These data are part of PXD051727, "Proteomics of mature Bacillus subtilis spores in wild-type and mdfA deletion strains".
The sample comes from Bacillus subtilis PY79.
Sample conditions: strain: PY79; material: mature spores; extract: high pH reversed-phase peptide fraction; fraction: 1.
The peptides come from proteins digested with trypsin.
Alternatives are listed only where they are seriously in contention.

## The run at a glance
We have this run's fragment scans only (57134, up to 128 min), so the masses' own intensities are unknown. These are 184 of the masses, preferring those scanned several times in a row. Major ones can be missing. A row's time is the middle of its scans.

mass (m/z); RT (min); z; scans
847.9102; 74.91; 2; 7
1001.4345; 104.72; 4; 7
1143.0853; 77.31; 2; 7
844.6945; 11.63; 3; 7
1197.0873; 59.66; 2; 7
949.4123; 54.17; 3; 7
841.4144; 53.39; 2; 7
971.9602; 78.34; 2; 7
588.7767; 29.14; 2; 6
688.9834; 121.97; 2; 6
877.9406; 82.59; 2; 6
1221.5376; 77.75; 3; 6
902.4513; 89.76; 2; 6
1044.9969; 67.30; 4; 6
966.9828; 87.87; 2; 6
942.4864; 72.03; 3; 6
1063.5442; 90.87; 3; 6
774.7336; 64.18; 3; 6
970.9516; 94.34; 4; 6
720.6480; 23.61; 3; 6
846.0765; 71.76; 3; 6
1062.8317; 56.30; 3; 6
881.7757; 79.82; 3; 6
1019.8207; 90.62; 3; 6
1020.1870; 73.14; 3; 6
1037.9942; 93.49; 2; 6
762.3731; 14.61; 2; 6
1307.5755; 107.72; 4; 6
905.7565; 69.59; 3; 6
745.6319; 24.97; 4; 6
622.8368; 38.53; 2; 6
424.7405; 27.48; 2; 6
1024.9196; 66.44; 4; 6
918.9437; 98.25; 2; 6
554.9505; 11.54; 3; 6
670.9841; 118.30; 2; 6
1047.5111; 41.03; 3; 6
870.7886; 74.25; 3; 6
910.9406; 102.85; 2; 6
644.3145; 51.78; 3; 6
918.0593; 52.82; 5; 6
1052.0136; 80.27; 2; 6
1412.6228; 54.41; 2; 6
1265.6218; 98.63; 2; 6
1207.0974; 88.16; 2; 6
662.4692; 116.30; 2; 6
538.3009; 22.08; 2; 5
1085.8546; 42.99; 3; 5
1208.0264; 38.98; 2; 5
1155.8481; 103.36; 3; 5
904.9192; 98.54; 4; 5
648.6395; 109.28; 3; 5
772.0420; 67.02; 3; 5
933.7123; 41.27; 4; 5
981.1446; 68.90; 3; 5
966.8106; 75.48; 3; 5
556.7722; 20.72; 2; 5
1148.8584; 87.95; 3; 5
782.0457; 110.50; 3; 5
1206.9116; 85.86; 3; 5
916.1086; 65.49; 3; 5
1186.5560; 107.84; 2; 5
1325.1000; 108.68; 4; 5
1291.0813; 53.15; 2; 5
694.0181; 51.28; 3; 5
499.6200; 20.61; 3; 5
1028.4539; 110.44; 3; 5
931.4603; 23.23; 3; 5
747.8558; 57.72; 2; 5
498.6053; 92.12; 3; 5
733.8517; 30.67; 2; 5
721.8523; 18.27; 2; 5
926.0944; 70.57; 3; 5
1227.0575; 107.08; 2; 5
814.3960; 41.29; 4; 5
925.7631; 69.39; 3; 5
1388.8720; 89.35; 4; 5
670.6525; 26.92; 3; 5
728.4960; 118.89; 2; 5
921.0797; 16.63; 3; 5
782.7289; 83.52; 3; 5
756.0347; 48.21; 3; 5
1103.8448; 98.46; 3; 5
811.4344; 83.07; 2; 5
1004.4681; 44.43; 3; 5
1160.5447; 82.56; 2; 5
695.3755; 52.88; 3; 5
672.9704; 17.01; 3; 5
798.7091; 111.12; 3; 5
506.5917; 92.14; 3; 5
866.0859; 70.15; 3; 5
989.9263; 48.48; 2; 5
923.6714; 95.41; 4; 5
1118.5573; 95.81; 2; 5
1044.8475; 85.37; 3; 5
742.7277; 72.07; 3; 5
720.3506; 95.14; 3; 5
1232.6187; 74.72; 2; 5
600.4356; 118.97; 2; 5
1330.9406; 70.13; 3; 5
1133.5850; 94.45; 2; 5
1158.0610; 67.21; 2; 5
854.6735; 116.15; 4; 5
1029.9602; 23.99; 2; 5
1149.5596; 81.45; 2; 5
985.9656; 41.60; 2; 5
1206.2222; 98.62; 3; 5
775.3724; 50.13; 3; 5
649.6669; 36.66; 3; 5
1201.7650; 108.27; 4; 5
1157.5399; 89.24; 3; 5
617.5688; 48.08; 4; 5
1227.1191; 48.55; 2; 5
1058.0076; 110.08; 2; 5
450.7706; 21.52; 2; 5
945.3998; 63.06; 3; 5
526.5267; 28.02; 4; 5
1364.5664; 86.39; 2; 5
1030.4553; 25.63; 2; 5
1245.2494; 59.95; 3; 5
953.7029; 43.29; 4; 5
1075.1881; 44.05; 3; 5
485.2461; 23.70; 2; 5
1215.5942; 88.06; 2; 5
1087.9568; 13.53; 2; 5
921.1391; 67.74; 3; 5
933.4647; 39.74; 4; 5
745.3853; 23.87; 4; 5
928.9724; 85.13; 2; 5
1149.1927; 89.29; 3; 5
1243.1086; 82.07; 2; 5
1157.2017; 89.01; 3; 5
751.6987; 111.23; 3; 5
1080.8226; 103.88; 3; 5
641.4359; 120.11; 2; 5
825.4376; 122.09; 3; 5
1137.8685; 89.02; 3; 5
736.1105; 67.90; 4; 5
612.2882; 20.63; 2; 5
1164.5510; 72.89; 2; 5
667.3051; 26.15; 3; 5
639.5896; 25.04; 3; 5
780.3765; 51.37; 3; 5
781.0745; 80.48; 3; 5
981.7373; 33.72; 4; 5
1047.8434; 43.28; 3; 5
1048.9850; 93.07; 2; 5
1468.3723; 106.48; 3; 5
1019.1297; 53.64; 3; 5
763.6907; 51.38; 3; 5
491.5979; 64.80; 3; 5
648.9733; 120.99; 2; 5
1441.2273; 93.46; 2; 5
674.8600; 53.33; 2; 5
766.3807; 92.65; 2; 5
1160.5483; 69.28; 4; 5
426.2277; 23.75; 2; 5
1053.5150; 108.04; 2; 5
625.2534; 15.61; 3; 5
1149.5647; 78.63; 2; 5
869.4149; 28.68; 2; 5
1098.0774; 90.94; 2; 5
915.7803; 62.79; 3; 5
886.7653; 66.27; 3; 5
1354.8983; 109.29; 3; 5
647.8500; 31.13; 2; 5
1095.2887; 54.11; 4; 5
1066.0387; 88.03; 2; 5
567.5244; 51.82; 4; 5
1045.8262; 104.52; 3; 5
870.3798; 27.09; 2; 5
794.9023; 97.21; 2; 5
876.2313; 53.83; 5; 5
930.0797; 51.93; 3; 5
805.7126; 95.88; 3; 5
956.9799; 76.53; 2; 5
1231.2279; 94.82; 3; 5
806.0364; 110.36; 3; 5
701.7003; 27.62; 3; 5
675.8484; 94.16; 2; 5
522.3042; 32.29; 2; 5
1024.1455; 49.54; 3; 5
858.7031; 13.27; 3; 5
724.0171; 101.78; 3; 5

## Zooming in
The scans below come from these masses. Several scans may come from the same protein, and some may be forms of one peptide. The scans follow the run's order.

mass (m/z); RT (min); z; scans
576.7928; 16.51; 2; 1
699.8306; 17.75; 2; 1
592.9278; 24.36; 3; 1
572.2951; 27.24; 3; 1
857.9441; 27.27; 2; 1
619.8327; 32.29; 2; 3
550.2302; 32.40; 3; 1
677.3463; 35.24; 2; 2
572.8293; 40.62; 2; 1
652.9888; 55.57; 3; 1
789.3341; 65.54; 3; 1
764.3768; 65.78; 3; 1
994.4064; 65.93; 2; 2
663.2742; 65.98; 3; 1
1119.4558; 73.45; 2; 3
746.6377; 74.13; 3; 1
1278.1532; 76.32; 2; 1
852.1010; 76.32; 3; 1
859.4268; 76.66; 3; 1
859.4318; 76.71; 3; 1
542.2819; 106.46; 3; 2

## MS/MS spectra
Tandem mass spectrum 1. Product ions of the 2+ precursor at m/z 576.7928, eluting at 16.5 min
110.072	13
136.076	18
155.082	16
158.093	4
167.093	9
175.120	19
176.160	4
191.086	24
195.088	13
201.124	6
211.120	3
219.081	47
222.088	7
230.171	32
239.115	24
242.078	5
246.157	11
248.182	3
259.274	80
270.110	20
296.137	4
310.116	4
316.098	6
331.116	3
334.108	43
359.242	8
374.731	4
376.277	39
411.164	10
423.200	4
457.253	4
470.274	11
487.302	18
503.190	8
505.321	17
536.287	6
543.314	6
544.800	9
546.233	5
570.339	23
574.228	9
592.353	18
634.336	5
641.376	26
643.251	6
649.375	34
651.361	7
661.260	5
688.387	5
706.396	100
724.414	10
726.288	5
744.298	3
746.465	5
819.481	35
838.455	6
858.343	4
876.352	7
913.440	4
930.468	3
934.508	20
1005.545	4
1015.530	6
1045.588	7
Likeliest peptide: M[Oxidation]ADLGGSEK[TMT6plex]
Reliability: confident
Also possible: nothing close
From: Uncharacterized ABC transporter ATP-binding protein YkpA (ykpA, O31716)
Fragment annotation:
155.082 b2-CH4SO
191.086 a2
219.081 b2
230.171 whole tag
270.110 b3-CH4SO
316.098 b3-H2O
334.108 b3
376.277 y1
505.321 y2
592.353 y3
649.375 y4
688.387 y5-H2O
706.396 y5
819.481 y6
934.508 y7
1005.545 y8

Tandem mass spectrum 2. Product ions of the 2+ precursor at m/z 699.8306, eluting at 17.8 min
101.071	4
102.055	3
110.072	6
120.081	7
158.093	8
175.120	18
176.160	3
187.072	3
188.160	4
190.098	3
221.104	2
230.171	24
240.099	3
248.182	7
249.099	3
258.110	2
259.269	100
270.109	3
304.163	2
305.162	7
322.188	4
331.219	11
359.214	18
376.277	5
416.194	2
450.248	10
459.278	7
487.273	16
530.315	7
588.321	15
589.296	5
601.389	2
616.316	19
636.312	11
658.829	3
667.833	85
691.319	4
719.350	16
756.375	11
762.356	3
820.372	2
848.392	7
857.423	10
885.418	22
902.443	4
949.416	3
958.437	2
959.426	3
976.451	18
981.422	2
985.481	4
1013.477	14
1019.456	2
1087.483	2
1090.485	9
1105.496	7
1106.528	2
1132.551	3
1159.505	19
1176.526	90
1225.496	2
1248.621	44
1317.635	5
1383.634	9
Likeliest peptide: [TMT6plex]-EQEM[Oxidation]GEQFR
Reliability: confident
Also possible: nothing close
From: Uncharacterized oxidoreductase YxbG (yxbG, P46331)
Fragment annotation:
101.071 imm(Q)
102.055 imm(E)
120.081 imm(F)
158.093 y1-NH3
175.120 y1
230.171 whole tag
305.162 y2-NH3
322.188 y2
331.219 a1
359.214 b1
450.248 y3
459.278 a2
487.273 b2
588.321 a3
616.316 b3
636.312 y5
667.833 parent-CH4SO++
691.319 parent-NH3++
719.350 y6-CH4SO
756.375 b5-CH4SO
820.372 b5
848.392 y7-CH4SO
885.418 b6-CH4SO
949.416 b6
976.451 y8-CH4SO
1013.477 b7-CH4SO

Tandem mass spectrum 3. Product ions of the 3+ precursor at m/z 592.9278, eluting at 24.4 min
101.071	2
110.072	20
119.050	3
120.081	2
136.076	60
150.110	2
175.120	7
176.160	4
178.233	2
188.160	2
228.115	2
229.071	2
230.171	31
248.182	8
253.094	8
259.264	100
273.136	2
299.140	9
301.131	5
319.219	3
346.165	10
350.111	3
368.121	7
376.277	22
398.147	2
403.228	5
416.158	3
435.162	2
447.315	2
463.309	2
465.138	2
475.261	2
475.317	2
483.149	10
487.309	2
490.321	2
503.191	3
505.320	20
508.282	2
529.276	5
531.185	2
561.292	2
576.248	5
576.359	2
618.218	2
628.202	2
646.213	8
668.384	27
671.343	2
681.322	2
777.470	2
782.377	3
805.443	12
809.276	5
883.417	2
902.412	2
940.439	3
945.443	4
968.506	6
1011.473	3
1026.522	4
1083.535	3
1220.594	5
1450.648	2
Likeliest peptide: YYDDHDYHYEK[TMT6plex]
Reliability: confident
Also possible: nothing close
From: Uncharacterized protein YnzH (ynzH, O31802)
Fragment annotation:
110.072 imm(H)
136.076 imm(Y)
230.171 whole tag
253.094 int(DH)
273.136 int(YH-CO)
299.140 a2
301.131 int(YH)
368.121 int(DDH)
376.277 y1
403.228 y4++
416.158 int(HDY)
483.149 int(DDHD)
487.309 y2-H2O
505.320 y2
531.185 int(YDDH)
668.384 y3
805.443 y4
809.276 b6
968.506 y5
1083.535 y6
1220.594 y7
1450.648 y9

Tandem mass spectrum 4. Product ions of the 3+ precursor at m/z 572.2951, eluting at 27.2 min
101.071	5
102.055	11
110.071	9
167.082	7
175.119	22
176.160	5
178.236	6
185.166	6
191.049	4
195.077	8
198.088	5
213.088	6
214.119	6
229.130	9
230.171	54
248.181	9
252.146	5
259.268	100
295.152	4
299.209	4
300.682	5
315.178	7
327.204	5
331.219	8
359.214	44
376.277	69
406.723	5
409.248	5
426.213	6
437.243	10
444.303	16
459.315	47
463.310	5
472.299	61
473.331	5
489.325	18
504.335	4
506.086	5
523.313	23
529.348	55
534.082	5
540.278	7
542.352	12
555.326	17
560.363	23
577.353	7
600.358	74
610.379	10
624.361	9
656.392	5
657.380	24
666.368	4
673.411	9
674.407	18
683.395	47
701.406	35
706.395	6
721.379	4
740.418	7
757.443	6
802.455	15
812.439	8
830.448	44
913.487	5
Likeliest peptide: [TMT6plex]-EIQTEM[Oxidation]NTM[Oxidation]K[TMT6plex]
Reliability: confident
Also possible: nothing close
From: Probable spore germination protein GerPC (gerPC, O06719)
Fragment annotation:
101.071 imm(Q)
102.055 imm(E)
230.171 whole tag
331.219 a1
359.214 b1
376.277 y1
444.303 a2
459.315 y2-CH4SO
472.299 b2
523.313 y2
560.363 y3-CH4SO
600.358 b3
624.361 y3
673.411 a4
674.407 y4-CH4SO
683.395 b4-H2O
701.406 b4
721.379 y4-NH3
802.455 a5
812.439 b5-H2O
830.448 b5
913.487 b6-CH4SO

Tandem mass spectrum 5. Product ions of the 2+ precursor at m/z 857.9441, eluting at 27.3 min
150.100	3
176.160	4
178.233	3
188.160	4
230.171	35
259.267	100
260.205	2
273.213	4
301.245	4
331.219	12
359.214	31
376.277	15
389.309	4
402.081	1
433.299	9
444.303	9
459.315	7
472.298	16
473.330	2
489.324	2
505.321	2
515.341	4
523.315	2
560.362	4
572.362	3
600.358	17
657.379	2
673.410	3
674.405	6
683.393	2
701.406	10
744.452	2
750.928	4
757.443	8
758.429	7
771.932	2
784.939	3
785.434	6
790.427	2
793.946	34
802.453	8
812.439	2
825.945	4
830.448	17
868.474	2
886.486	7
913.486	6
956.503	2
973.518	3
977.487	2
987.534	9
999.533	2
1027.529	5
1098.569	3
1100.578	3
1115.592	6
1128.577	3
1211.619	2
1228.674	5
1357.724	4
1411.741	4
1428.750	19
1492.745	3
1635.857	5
Same neutral mass as scan 4, at another charge and at about the same time. Recurring here: that scan's b1, b2, b3, b4, b5, y1 and y2.
Likeliest peptide: [TMT6plex]-EIQTEM[Oxidation]NTM[Oxidation]K[TMT6plex]
Reliability: confident
Also possible: nothing close
From: Probable spore germination protein GerPC (gerPC, O06719)
Fragment annotation:
230.171 whole tag
331.219 a1
359.214 b1
376.277 y1
444.303 a2
459.315 y2-CH4SO
472.298 b2
523.315 y2
560.362 y3-CH4SO
572.362 a3
600.358 b3
673.410 a4
674.405 y4-CH4SO
683.393 b4-H2O
701.406 b4
802.453 a5
812.439 b5-H2O
825.945 parent-CH4SO++
830.448 b5
913.486 b6-CH4SO
977.487 b6
1027.529 b7-CH4SO
1128.577 b8-CH4SO

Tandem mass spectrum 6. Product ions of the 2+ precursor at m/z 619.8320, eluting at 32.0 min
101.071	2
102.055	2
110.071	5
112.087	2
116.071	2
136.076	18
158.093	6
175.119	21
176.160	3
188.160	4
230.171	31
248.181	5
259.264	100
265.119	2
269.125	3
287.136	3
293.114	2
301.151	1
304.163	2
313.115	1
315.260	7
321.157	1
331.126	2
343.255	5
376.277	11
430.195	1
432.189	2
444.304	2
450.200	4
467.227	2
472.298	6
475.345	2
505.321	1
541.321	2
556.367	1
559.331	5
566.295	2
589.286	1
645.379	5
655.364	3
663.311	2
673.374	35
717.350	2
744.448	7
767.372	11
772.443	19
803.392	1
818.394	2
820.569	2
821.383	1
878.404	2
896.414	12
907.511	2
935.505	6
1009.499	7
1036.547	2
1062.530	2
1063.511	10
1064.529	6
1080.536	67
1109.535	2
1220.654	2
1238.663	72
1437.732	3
Likeliest peptide: [TMT6plex]-IESNVYER
Reliability: confident
Also possible: nothing close
From: Nitrogen regulatory PII-like protein (nrgB, Q07428)
Fragment annotation:
102.055 imm(E)
112.087 imm(R-NH3)
136.076 imm(Y)
158.093 y1-NH3
175.119 y1
230.171 whole tag
287.136 y2-NH3
301.151 int(SNV)
304.163 y2
313.115 int(ESN-H2O)
315.260 a1
331.126 int(ESN)
343.255 b1
430.195 int(ESNV)
444.304 a2
450.200 y3-NH3
467.227 y3
472.298 b2
541.321 b3-H2O
559.331 b3
566.295 y4
645.379 a4
655.364 b4-H2O
663.311 y5-NH3
673.374 b4
744.448 a5
767.372 y6
772.443 b5
878.404 y7-H2O
896.414 y7
907.511 a6
935.505 b6
1238.663 parent

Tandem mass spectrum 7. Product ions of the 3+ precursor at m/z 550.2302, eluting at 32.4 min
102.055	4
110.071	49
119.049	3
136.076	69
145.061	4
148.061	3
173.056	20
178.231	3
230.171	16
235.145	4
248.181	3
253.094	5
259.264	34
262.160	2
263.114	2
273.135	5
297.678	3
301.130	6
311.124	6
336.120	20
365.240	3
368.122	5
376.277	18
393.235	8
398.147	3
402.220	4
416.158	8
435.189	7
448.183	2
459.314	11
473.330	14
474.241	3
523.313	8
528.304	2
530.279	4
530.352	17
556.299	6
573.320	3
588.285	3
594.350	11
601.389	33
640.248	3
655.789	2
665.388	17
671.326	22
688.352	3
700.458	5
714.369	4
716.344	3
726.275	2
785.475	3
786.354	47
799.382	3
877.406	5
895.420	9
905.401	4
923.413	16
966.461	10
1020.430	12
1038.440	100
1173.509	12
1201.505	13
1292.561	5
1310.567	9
Likeliest peptide: [TMT6plex]-YYDDHDYHYE
Reliability: confident
Also possible: nothing close
From: Uncharacterized protein YnzH (ynzH, O31802)
Fragment annotation:
102.055 imm(E)
110.071 imm(H)
136.076 imm(Y)
148.061 y1
230.171 whole tag
253.094 int(DH)
273.135 int(YH-CO)
301.130 int(YH)
311.124 y2
365.240 a1
368.122 int(DDH)
393.235 b1
416.158 int(HDY)
448.183 y3
528.304 a2
556.299 b2
671.326 b3
726.275 y5
786.354 b4
895.420 a5
905.401 b5-H2O
923.413 b5
1020.430 b6-H2O
1038.440 b6
1173.509 a7
1201.505 b7

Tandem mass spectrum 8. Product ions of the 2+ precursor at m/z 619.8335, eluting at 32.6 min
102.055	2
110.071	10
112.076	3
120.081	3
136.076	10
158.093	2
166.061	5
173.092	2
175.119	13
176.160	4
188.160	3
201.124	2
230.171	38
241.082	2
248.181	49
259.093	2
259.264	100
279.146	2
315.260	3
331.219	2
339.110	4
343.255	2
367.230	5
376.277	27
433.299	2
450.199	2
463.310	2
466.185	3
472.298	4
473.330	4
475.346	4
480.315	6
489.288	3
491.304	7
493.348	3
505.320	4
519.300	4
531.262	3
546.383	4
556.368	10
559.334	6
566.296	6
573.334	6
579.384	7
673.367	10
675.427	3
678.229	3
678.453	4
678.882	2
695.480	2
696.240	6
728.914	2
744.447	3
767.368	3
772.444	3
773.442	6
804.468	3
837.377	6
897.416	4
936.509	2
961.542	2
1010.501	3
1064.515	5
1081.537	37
The same precursor as scan 6. Recurring here: that scan's b1, b2, b3, b4, b5, y1, y4 and y6.
Likeliest peptide: [TMT6plex]-IESNVYER
Reliability: probable
Also possible: nothing close
From: Nitrogen regulatory PII-like protein (nrgB, Q07428)
Fragment annotation:
102.055 imm(E)
136.076 imm(Y)
158.093 y1-NH3
175.119 y1
230.171 whole tag
315.260 a1
343.255 b1
450.199 y3-NH3
472.298 b2
559.334 b3
566.296 y4
673.367 b4
744.447 a5
767.368 y6
772.444 b5

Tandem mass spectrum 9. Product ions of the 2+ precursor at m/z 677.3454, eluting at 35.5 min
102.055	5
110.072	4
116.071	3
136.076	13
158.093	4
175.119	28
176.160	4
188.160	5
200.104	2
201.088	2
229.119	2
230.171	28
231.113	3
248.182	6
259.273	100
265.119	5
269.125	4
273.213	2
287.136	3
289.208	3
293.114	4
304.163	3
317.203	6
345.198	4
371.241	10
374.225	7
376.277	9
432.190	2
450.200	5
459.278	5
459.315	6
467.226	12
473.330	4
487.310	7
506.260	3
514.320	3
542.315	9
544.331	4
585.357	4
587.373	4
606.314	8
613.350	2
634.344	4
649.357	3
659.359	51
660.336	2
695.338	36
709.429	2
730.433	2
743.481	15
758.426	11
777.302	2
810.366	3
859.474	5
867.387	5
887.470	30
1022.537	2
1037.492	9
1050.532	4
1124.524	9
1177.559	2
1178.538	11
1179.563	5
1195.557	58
Likeliest peptide: [TMT6plex]-SGIGDVEYER
Reliability: confident
Also possible: nothing close
From: Corrinoid adenosyltransferase (yvqK, O34899)
Fragment annotation:
102.055 imm(E)
136.076 imm(Y)
158.093 y1-NH3
175.119 y1
229.119 int(VE)
230.171 whole tag
265.119 int(EY-CO)
287.136 y2-NH3
289.208 a1
293.114 int(EY)
304.163 y2
317.203 b1
374.225 b2
450.200 y3-NH3
459.315 a3
467.226 y3
487.310 b3
544.331 b4
659.359 b5
695.338 y5
730.433 a6
758.426 b6
810.366 y6
859.474 a7
867.387 y7
887.470 b7
1022.537 a8
1037.492 y9
1050.532 b8

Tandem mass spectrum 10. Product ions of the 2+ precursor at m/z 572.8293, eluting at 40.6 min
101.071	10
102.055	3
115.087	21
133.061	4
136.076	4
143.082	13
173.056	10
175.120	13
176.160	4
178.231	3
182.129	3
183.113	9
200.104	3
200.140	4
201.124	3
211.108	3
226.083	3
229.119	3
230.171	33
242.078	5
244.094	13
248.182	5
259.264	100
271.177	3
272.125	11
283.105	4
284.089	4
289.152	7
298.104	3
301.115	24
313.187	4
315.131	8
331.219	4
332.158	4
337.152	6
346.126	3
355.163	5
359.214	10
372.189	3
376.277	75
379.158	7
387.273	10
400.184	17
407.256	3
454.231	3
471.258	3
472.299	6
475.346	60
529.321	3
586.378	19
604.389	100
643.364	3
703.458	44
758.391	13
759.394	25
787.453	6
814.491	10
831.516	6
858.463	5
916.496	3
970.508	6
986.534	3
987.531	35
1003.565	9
Likeliest peptide: [TMT6plex]-EIGNDVLR
Reliability: probable
Also possible: nothing close
From: Uncharacterized ABC transporter ATP-binding protein YkpA (ykpA, O31716)
Fragment annotation:
102.055 imm(E)
175.120 y1
230.171 whole tag
271.177 y2-NH3
331.219 a1
359.214 b1
387.273 y3
472.299 b2
529.321 b3
643.364 b4
758.391 b5

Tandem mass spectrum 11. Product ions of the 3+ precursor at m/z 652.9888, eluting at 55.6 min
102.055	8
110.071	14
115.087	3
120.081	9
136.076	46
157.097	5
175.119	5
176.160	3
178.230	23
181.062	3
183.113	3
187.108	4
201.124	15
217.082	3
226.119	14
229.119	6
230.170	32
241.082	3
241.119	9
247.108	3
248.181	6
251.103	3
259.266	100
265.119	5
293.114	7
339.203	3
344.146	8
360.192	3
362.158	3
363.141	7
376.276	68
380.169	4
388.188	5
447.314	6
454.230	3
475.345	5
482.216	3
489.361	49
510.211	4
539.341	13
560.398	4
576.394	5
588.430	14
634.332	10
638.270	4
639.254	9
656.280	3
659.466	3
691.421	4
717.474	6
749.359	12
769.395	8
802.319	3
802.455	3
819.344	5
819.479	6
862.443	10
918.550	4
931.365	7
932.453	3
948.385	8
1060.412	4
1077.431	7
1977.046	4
Likeliest peptide: QNHFEYEEYEVLK[TMT6plex]
Reliability: confident
Also possible: nothing close
From: Uncharacterized ABC transporter ATP-binding protein YkpA (ykpA, O31716)
Fragment annotation:
102.055 imm(E)
110.071 imm(H)
120.081 imm(F)
136.076 imm(Y)
201.124 int(EV-CO)
229.119 int(EV)
230.170 whole tag
265.119 int(EY-CO)
293.114 int(EY)
362.158 b3-H2O
363.141 b3-NH3
376.276 y1
380.169 b3
489.361 y2
510.211 b4-NH3
588.430 y3
638.270 b5-H2O
639.254 b5-NH3
656.280 b5
717.474 y4
802.319 b6-NH3
819.344 b6
931.365 b7-NH3
948.385 b7
1060.412 b8-NH3
1077.431 b8

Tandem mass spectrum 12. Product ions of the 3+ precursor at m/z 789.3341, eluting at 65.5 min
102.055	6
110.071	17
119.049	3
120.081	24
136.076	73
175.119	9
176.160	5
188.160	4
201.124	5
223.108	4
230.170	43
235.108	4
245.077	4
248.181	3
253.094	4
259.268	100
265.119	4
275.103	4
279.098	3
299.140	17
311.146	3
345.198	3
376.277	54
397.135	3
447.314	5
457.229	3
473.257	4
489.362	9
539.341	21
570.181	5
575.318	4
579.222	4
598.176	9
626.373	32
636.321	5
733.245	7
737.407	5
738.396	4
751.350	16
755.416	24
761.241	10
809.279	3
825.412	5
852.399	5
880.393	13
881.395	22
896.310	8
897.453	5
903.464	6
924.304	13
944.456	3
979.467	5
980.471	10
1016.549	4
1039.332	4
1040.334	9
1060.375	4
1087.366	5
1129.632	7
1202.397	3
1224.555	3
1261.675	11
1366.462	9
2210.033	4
Likeliest peptide: YYDDDDHYYDFVESYK[TMT6plex]
Reliability: probable
Also possible: nothing close
From: Uncharacterized protein YnzH (ynzH, O31802)
Fragment annotation:
102.055 imm(E)
110.071 imm(H)
120.081 imm(F)
136.076 imm(Y)
230.170 whole tag
299.140 a2
376.277 y1
539.341 y2
579.222 int(DHYY)
626.373 y3
737.407 y4-H2O
738.396 y4-NH3
755.416 y4
896.310 a7
924.304 b7
1087.366 b8

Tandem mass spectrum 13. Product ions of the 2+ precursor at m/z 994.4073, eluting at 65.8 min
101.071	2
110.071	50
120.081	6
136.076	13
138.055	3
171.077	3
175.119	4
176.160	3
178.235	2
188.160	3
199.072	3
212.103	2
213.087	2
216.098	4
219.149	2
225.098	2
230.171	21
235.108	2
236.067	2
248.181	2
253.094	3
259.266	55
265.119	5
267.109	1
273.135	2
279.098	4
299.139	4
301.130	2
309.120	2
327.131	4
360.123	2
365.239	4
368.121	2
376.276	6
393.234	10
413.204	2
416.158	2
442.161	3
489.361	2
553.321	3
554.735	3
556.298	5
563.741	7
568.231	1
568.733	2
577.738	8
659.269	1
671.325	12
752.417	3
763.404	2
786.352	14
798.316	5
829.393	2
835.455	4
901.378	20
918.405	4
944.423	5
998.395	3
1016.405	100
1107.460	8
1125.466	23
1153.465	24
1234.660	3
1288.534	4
Likeliest peptide: [TMT6plex]-YYDDDDHYYDFVE
Reliability: confident
Also possible: nothing close
From: Uncharacterized protein YnzH (ynzH, O31802)
Fragment annotation:
110.071 imm(H)
120.081 imm(F)
136.076 imm(Y)
225.098 int(DH-CO)
230.171 whole tag
253.094 int(DH)
273.135 int(HY-CO)
279.098 int(YD)
301.130 int(HY)
365.239 a1
368.121 int(DDH)
393.234 b1
416.158 int(DHY)
442.161 int(YYD)
556.298 b2
568.231 b7-H2O++
671.325 b3
786.352 b4
901.378 b5
998.395 b6-H2O
1016.405 b6
1125.466 a7
1153.465 b7

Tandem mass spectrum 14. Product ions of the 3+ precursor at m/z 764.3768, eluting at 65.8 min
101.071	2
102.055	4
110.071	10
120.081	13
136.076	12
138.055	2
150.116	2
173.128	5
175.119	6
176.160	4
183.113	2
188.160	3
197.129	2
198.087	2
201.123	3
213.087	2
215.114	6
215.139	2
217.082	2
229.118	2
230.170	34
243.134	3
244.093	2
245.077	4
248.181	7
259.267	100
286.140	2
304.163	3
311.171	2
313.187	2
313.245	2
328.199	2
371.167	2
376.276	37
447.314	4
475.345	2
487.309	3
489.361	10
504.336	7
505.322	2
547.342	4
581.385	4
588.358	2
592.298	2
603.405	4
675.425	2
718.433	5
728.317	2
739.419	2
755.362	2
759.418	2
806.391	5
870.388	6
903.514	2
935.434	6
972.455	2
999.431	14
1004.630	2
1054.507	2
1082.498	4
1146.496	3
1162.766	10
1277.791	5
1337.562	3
Likeliest peptide: [TMT6plex]-QM[Oxidation]SYDEFLENADVQK[TMT6plex]
Reliability: confident
Also possible: nothing close
From: Uncharacterized ABC transporter ATP-binding protein YkpA (ykpA, O31716)
Fragment annotation:
101.071 imm(Q)
102.055 imm(E)
120.081 imm(F)
136.076 imm(Y)
230.170 whole tag
286.140 int(ADV)
376.276 y1
487.309 y2-NH3
504.336 y2
592.298 b3
603.405 y3
718.433 y4
755.362 b4
806.391 b5-CH4SO
870.388 b5
903.514 y6
935.434 b6-CH4SO
999.431 b6
1082.498 b7-CH4SO
1146.496 b7

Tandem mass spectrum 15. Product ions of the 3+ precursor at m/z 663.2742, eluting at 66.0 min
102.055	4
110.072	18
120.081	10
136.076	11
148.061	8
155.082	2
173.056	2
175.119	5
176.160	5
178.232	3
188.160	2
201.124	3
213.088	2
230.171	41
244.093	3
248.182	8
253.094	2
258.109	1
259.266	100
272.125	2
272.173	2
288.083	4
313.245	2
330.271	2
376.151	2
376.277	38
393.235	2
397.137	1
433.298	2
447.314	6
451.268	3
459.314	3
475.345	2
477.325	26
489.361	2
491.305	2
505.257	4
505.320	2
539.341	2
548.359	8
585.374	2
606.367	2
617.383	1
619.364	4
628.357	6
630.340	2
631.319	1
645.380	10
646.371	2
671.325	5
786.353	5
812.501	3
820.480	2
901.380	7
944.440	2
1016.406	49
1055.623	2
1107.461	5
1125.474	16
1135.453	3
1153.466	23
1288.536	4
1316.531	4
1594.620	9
Same neutral mass as scan 13, at another charge and at about the same time. Shared peaks include scan 13's b1, b3, b4, b5, b6 and b7.
Likeliest peptide: [TMT6plex]-YYDDDDHYYDFVE
Reliability: confident
Also possible: nothing close
From: Uncharacterized protein YnzH (ynzH, O31802)
Fragment annotation:
102.055 imm(E)
110.072 imm(H)
120.081 imm(F)
136.076 imm(Y)
148.061 y1
230.171 whole tag
393.235 b1
671.325 b3
786.353 b4
901.380 b5
1016.406 b6
1125.474 a7
1135.453 b7-H2O
1153.466 b7
1288.536 a8
1316.531 b8
1594.620 b10

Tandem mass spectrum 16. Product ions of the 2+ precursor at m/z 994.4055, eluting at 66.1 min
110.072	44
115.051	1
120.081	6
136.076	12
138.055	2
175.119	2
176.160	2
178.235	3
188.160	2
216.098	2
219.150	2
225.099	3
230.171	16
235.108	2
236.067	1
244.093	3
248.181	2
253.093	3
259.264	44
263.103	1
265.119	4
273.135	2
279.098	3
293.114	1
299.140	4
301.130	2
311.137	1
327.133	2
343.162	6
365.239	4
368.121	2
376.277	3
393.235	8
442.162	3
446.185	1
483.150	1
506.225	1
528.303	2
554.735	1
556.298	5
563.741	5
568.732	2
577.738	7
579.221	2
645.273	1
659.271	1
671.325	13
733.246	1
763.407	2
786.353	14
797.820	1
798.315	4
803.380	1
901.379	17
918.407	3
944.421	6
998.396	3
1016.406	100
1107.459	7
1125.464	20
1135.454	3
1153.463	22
Same precursor as scan 13 and at about the same time. Shared peaks include scan 13's b1, b2, b3, b4, b5, b6 and b7.
Likeliest peptide: [TMT6plex]-YYDDDDHYYDFVE
Reliability: confident
Also possible: nothing close
From: Uncharacterized protein YnzH (ynzH, O31802)
Fragment annotation:
110.072 imm(H)
120.081 imm(F)
136.076 imm(Y)
225.099 int(DH-CO)
230.171 whole tag
235.108 int(DF-CO)
253.093 int(DH)
263.103 int(DF)
273.135 int(HY-CO)
279.098 int(YD)
299.140 int(YY-CO)
301.130 int(HY)
327.133 int(YY)
365.239 a1
368.121 int(DDH)
393.235 b1
442.162 int(YYD)
483.150 int(DDDH)
528.303 a2
556.298 b2
579.221 int(DHYY)
671.325 b3
786.353 b4
797.820 b10++
901.379 b5
998.396 b6-H2O
1016.406 b6
1125.464 a7
1135.454 b7-H2O
1153.463 b7

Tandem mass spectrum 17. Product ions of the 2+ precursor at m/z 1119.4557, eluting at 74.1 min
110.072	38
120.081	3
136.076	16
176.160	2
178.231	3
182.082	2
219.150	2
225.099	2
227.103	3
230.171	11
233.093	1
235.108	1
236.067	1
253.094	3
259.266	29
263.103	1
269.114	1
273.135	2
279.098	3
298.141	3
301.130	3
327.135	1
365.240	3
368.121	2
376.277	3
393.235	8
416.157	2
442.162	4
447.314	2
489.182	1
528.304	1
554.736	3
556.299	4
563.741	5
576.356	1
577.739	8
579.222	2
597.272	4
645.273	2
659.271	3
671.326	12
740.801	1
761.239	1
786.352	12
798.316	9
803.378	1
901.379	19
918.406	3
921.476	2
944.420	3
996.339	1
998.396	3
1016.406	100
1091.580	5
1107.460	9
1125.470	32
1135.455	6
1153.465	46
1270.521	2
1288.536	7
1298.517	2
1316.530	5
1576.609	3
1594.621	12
Relative to scan 15, this peptide measures about 250.10 Da heavier. The peaks in common include that scan's b1, b3, b4, b5, b6, b7, b8 and b10.
Likeliest peptide: [TMT6plex]-YYDDDDHYYDFVESY
Reliability: confident
Also possible: nothing close
From: Uncharacterized protein YnzH (ynzH, O31802)
Fragment annotation:
110.072 imm(H)
120.081 imm(F)
136.076 imm(Y)
182.082 y1
225.099 int(DH-CO)
230.171 whole tag
235.108 int(DF-CO)
253.094 int(DH)
263.103 int(DF)
269.114 y2
273.135 int(HY-CO)
279.098 int(YD)
301.130 int(HY)
327.135 int(YY)
365.240 a1
368.121 int(DDH)
393.235 b1
416.157 int(DHY)
442.162 int(YYD)
528.304 a2
556.299 b2
579.222 int(DHYY)
671.326 b3
786.352 b4
901.379 b5
998.396 b6-H2O
1016.406 b6
1125.470 a7
1135.455 b7-H2O
1153.465 b7
1288.536 a8
1298.517 b8-H2O
1316.530 b8
1576.609 b10-H2O
1594.621 b10

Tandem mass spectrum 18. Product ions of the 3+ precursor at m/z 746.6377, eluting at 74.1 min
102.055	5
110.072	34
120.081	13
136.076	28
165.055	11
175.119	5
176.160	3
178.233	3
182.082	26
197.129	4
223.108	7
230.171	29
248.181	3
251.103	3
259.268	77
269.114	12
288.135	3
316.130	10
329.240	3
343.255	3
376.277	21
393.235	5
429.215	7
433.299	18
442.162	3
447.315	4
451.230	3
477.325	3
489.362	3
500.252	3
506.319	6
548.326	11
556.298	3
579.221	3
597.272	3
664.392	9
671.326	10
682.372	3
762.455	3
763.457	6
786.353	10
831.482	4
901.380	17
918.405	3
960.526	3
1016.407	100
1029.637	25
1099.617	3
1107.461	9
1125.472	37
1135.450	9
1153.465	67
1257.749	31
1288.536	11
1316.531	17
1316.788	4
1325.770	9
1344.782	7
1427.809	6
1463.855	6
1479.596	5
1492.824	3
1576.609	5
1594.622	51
The same neutral mass as scan 17, in a different charge state and at about the same time. The peaks in common include scan 17's b4, b5, b6, b7, b8, b10, y1 and y2.
Likeliest peptide: [TMT6plex]-YYDDDDHYYDFVESY
Reliability: confident
Also possible: nothing close
From: Uncharacterized protein YnzH (ynzH, O31802)
Fragment annotation:
102.055 imm(E)
110.072 imm(H)
120.081 imm(F)
136.076 imm(Y)
182.082 y1
230.171 whole tag
251.103 y2-H2O
269.114 y2
393.235 b1
442.162 int(YYD)
556.298 b2
579.221 int(DHYY)
671.326 b3
786.353 b4
901.380 b5
1016.407 b6
1125.472 a7
1135.450 b7-H2O
1153.465 b7
1288.536 a8
1316.531 b8
1479.596 b9
1576.609 b10-H2O
1594.622 b10

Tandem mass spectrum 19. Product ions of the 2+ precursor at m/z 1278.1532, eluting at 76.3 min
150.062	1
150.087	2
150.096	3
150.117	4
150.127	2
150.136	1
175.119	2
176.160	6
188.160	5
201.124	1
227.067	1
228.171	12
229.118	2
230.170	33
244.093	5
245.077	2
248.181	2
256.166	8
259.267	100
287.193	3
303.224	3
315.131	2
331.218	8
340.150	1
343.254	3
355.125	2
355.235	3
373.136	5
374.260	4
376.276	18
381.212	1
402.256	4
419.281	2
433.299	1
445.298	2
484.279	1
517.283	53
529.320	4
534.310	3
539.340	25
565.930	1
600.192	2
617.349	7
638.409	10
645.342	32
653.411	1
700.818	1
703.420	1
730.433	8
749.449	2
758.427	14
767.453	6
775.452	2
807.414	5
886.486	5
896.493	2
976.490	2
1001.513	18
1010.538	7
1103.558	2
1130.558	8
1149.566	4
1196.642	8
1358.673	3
Likeliest peptide: [TMT6plex]-TADQIQDELDSVNEEVYK[TMT6plex] selected as M+1
Reliability: confident
Also possible: nothing close
From: Peptidoglycan-N-acetylmuramic acid deacetylase PdaA (pdaA, O34928)
Fragment annotation:
201.124 int(LD-CO)
227.067 int(DE-H2O)
229.118 int(LD)
230.170 whole tag
244.093 int(DQ)
245.077 int(DE)
303.224 a1
315.131 int(ADQ)
331.218 b1
355.125 int(QDE-H2O)
373.136 int(QDE)
374.260 a2
376.276 y1
402.256 b2
517.283 b3
539.340 y2
617.349 a4
638.409 y3
645.342 b4
730.433 a5
749.449 y4-H2O
758.427 b5
767.453 y4
886.486 b6
896.493 y5
1001.513 b7
1010.538 y6
1130.558 b8
1196.642 y8
1358.673 b10

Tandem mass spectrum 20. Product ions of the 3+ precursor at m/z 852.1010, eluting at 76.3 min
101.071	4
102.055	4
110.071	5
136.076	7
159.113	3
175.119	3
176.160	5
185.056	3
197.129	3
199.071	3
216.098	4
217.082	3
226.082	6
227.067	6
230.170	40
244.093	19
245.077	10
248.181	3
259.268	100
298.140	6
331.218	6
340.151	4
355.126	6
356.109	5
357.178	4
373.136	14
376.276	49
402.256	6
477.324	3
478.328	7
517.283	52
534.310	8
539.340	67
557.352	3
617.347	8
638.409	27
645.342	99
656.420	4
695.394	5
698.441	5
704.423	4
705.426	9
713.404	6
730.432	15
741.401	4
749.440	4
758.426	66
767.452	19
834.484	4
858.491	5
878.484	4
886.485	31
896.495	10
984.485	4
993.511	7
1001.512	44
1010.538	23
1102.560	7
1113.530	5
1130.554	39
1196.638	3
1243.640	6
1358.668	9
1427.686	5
Likeliest peptide: [TMT6plex]-TADQIQDELDSVNEEVYK[TMT6plex]
Reliability: confident
Also possible: nothing close
From: Peptidoglycan-N-acetylmuramic acid deacetylase PdaA (pdaA, O34928)
Fragment annotation:
101.071 imm(Q)
102.055 imm(E)
136.076 imm(Y)
216.098 int(DQ-CO)
217.082 int(DE-CO)
227.067 int(DE-H2O)
230.170 whole tag
244.093 int(DQ)
245.077 int(DE)
331.218 b1
355.126 int(QDE-H2O)
357.178 int(DQI)
373.136 int(QDE)
376.276 y1
402.256 b2
517.283 b3
539.340 y2
617.347 a4
638.409 y3
645.342 b4
730.432 a5
741.401 b5-NH3
749.440 y4-H2O
758.426 b5
767.452 y4
858.491 a6
878.484 y5-H2O
886.485 b6
896.495 y5
984.485 b7-NH3
993.511 y6-NH3
1001.512 b7
1010.538 y6
1102.560 a8
1113.530 b8-NH3
1130.554 b8
1196.638 y8
1243.640 b9
1358.668 b10
1427.686 b11-H2O

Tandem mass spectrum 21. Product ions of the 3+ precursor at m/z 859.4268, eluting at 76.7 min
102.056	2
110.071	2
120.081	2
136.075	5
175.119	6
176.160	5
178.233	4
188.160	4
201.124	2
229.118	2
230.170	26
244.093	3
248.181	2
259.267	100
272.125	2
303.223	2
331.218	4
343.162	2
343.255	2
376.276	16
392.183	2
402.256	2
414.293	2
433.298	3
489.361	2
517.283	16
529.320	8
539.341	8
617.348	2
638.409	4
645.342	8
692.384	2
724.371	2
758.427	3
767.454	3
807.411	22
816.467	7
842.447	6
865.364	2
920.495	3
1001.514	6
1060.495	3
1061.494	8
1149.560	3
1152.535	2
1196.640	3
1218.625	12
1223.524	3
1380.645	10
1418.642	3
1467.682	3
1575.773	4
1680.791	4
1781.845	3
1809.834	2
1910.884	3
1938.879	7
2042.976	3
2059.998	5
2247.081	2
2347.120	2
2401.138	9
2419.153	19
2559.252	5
Compared with scan 20, this peptide measures about 21.98 Da heavier. Shared peaks include scan 20's b4, b5, b7, y1, y2, y3, y4 and y8. Moved by the same mass: that scan's b10 to 1380.645.
Likeliest peptide: [TMT6plex]-TADQIQDELDSVNEEVYK[TMT6plex], carrying a sodium ion in place of a proton (+21.982 Da) at an undetermined site
Reliability: probable
Also possible: nothing close
From: Peptidoglycan-N-acetylmuramic acid deacetylase PdaA (pdaA, O34928)
Fragment annotation:
102.056 imm(E)
136.075 imm(Y)
230.170 whole tag
303.223 a1
331.218 b1
343.162 int(VNE)
376.276 y1
392.183 int(EVY)
402.256 b2
517.283 b3
539.341 y2
617.348 a4
638.409 y3
645.342 b4
758.427 b5
767.454 y4
1001.514 b7
1196.640 y8
1380.645 b10
1467.682 b11
1575.773 y11
1680.791 b13
1781.845 a14
1809.834 b14
1910.884 a15
1938.879 b15
2042.976 y15-NH3
2059.998 y15

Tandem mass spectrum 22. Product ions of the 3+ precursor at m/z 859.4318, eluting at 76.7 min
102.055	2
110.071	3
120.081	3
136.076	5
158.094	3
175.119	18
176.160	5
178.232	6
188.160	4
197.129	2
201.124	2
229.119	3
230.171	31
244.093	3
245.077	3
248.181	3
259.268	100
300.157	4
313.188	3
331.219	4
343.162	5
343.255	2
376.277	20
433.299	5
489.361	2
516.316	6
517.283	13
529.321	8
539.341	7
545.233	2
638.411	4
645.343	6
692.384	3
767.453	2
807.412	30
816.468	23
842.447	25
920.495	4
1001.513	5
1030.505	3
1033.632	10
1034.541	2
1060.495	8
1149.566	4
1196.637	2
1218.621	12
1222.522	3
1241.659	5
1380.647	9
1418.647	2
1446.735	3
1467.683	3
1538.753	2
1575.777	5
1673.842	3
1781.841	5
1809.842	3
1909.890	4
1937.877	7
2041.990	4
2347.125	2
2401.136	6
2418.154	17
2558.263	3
The same precursor as scan 21 and at about the same time. Shared peaks include that scan's b11, b14, y1, y2, y3, y4, y8 and y11.
Likeliest peptide: [TMT6plex]-TADQIQDELDSVNEEVYK[TMT6plex] with a sodium ion in place of a proton (+21.982 Da); the site is not settled
Reliability: probable
Also possible: nothing close
From: Peptidoglycan-N-acetylmuramic acid deacetylase PdaA (pdaA, O34928)
Fragment annotation:
102.055 imm(E)
136.076 imm(Y)
230.171 whole tag
331.219 b1
376.277 y1
517.283 b3
539.341 y2
638.411 y3
645.343 b4
767.453 y4
1001.513 b7
1030.505 y15++
1196.637 y8
1380.647 b10
1446.735 y10
1467.683 b11
1575.777 y11
1781.841 a14
1809.842 b14
2041.990 y15-H2O

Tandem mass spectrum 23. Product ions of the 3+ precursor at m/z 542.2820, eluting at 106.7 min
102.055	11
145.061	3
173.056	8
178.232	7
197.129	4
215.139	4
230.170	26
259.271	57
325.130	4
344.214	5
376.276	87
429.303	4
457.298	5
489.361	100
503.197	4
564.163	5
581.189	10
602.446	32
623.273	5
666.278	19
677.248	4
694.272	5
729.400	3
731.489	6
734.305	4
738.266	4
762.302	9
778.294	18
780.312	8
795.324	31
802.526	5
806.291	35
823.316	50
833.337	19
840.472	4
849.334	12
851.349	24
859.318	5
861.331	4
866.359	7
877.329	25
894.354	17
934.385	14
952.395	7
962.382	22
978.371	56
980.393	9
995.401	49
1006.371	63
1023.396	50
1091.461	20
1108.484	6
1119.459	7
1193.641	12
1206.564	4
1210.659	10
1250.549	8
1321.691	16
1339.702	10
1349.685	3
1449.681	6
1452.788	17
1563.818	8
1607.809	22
Likeliest peptide: unidentified

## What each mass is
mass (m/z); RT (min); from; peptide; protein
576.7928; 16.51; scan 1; M[Oxidation]ADLGGSEK[TMT6plex]; ykpA
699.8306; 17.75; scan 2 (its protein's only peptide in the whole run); [TMT6plex]-EQEM[Oxidation]GEQFR; yxbG (rests on one peptide)
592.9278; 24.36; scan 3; YYDDHDYHYEK[TMT6plex]; ynzH
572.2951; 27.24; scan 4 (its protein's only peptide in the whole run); [TMT6plex]-EIQTEM[Oxidation]NTM[Oxidation]K[TMT6plex]; gerPC (rests on one peptide)
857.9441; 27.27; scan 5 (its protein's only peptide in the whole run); [TMT6plex]-EIQTEM[Oxidation]NTM[Oxidation]K[TMT6plex]; gerPC (rests on one peptide)
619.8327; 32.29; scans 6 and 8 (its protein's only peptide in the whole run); [TMT6plex]-IESNVYER; nrgB (rests on one peptide)
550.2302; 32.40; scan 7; [TMT6plex]-YYDDHDYHYE; ynzH
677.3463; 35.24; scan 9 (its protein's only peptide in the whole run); [TMT6plex]-SGIGDVEYER; yvqK (rests on one peptide)
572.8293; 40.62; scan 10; [TMT6plex]-EIGNDVLR; ykpA
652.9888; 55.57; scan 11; QNHFEYEEYEVLK[TMT6plex]; ykpA
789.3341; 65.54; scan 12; YYDDDDHYYDFVESYK[TMT6plex]; ynzH
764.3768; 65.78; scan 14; [TMT6plex]-QM[Oxidation]SYDEFLENADVQK[TMT6plex]; ykpA
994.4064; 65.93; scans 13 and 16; [TMT6plex]-YYDDDDHYYDFVE; ynzH
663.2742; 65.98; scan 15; [TMT6plex]-YYDDDDHYYDFVE; ynzH
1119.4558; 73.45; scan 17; [TMT6plex]-YYDDDDHYYDFVESY; ynzH
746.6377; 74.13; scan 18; [TMT6plex]-YYDDDDHYYDFVESY; ynzH
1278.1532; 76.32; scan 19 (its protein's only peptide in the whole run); [TMT6plex]-TADQIQDELDSVNEEVYK[TMT6plex] selected as M+1; pdaA (rests on one peptide)
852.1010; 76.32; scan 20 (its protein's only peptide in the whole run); [TMT6plex]-TADQIQDELDSVNEEVYK[TMT6plex]; pdaA (rests on one peptide)
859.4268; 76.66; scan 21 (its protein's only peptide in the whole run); [TMT6plex]-TADQIQDELDSVNEEVYK[TMT6plex] + a sodium ion in place of a proton (+21.982 Da) (site open); pdaA (rests on one peptide)
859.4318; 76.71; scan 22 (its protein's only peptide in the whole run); [TMT6plex]-TADQIQDELDSVNEEVYK[TMT6plex] + a sodium ion in place of a proton (+21.982 Da) (site open); pdaA (rests on one peptide)
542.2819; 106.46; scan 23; unknown; -

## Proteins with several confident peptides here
- Scans 1, 10, 11 and 14: 4 peptides of Uncharacterized ABC transporter ATP-binding protein YkpA (ykpA, O31716). These scans cover residues 71-83, 153-161, 314-321 and 518-532 of its 540 residues.
- Scans 3, 7, 12, 13, 15, 16, 17 and 18: 5 peptides of Uncharacterized protein YnzH (ynzH, O31802). These scans cover residues 56-66 and 68-83 of its 86 residues.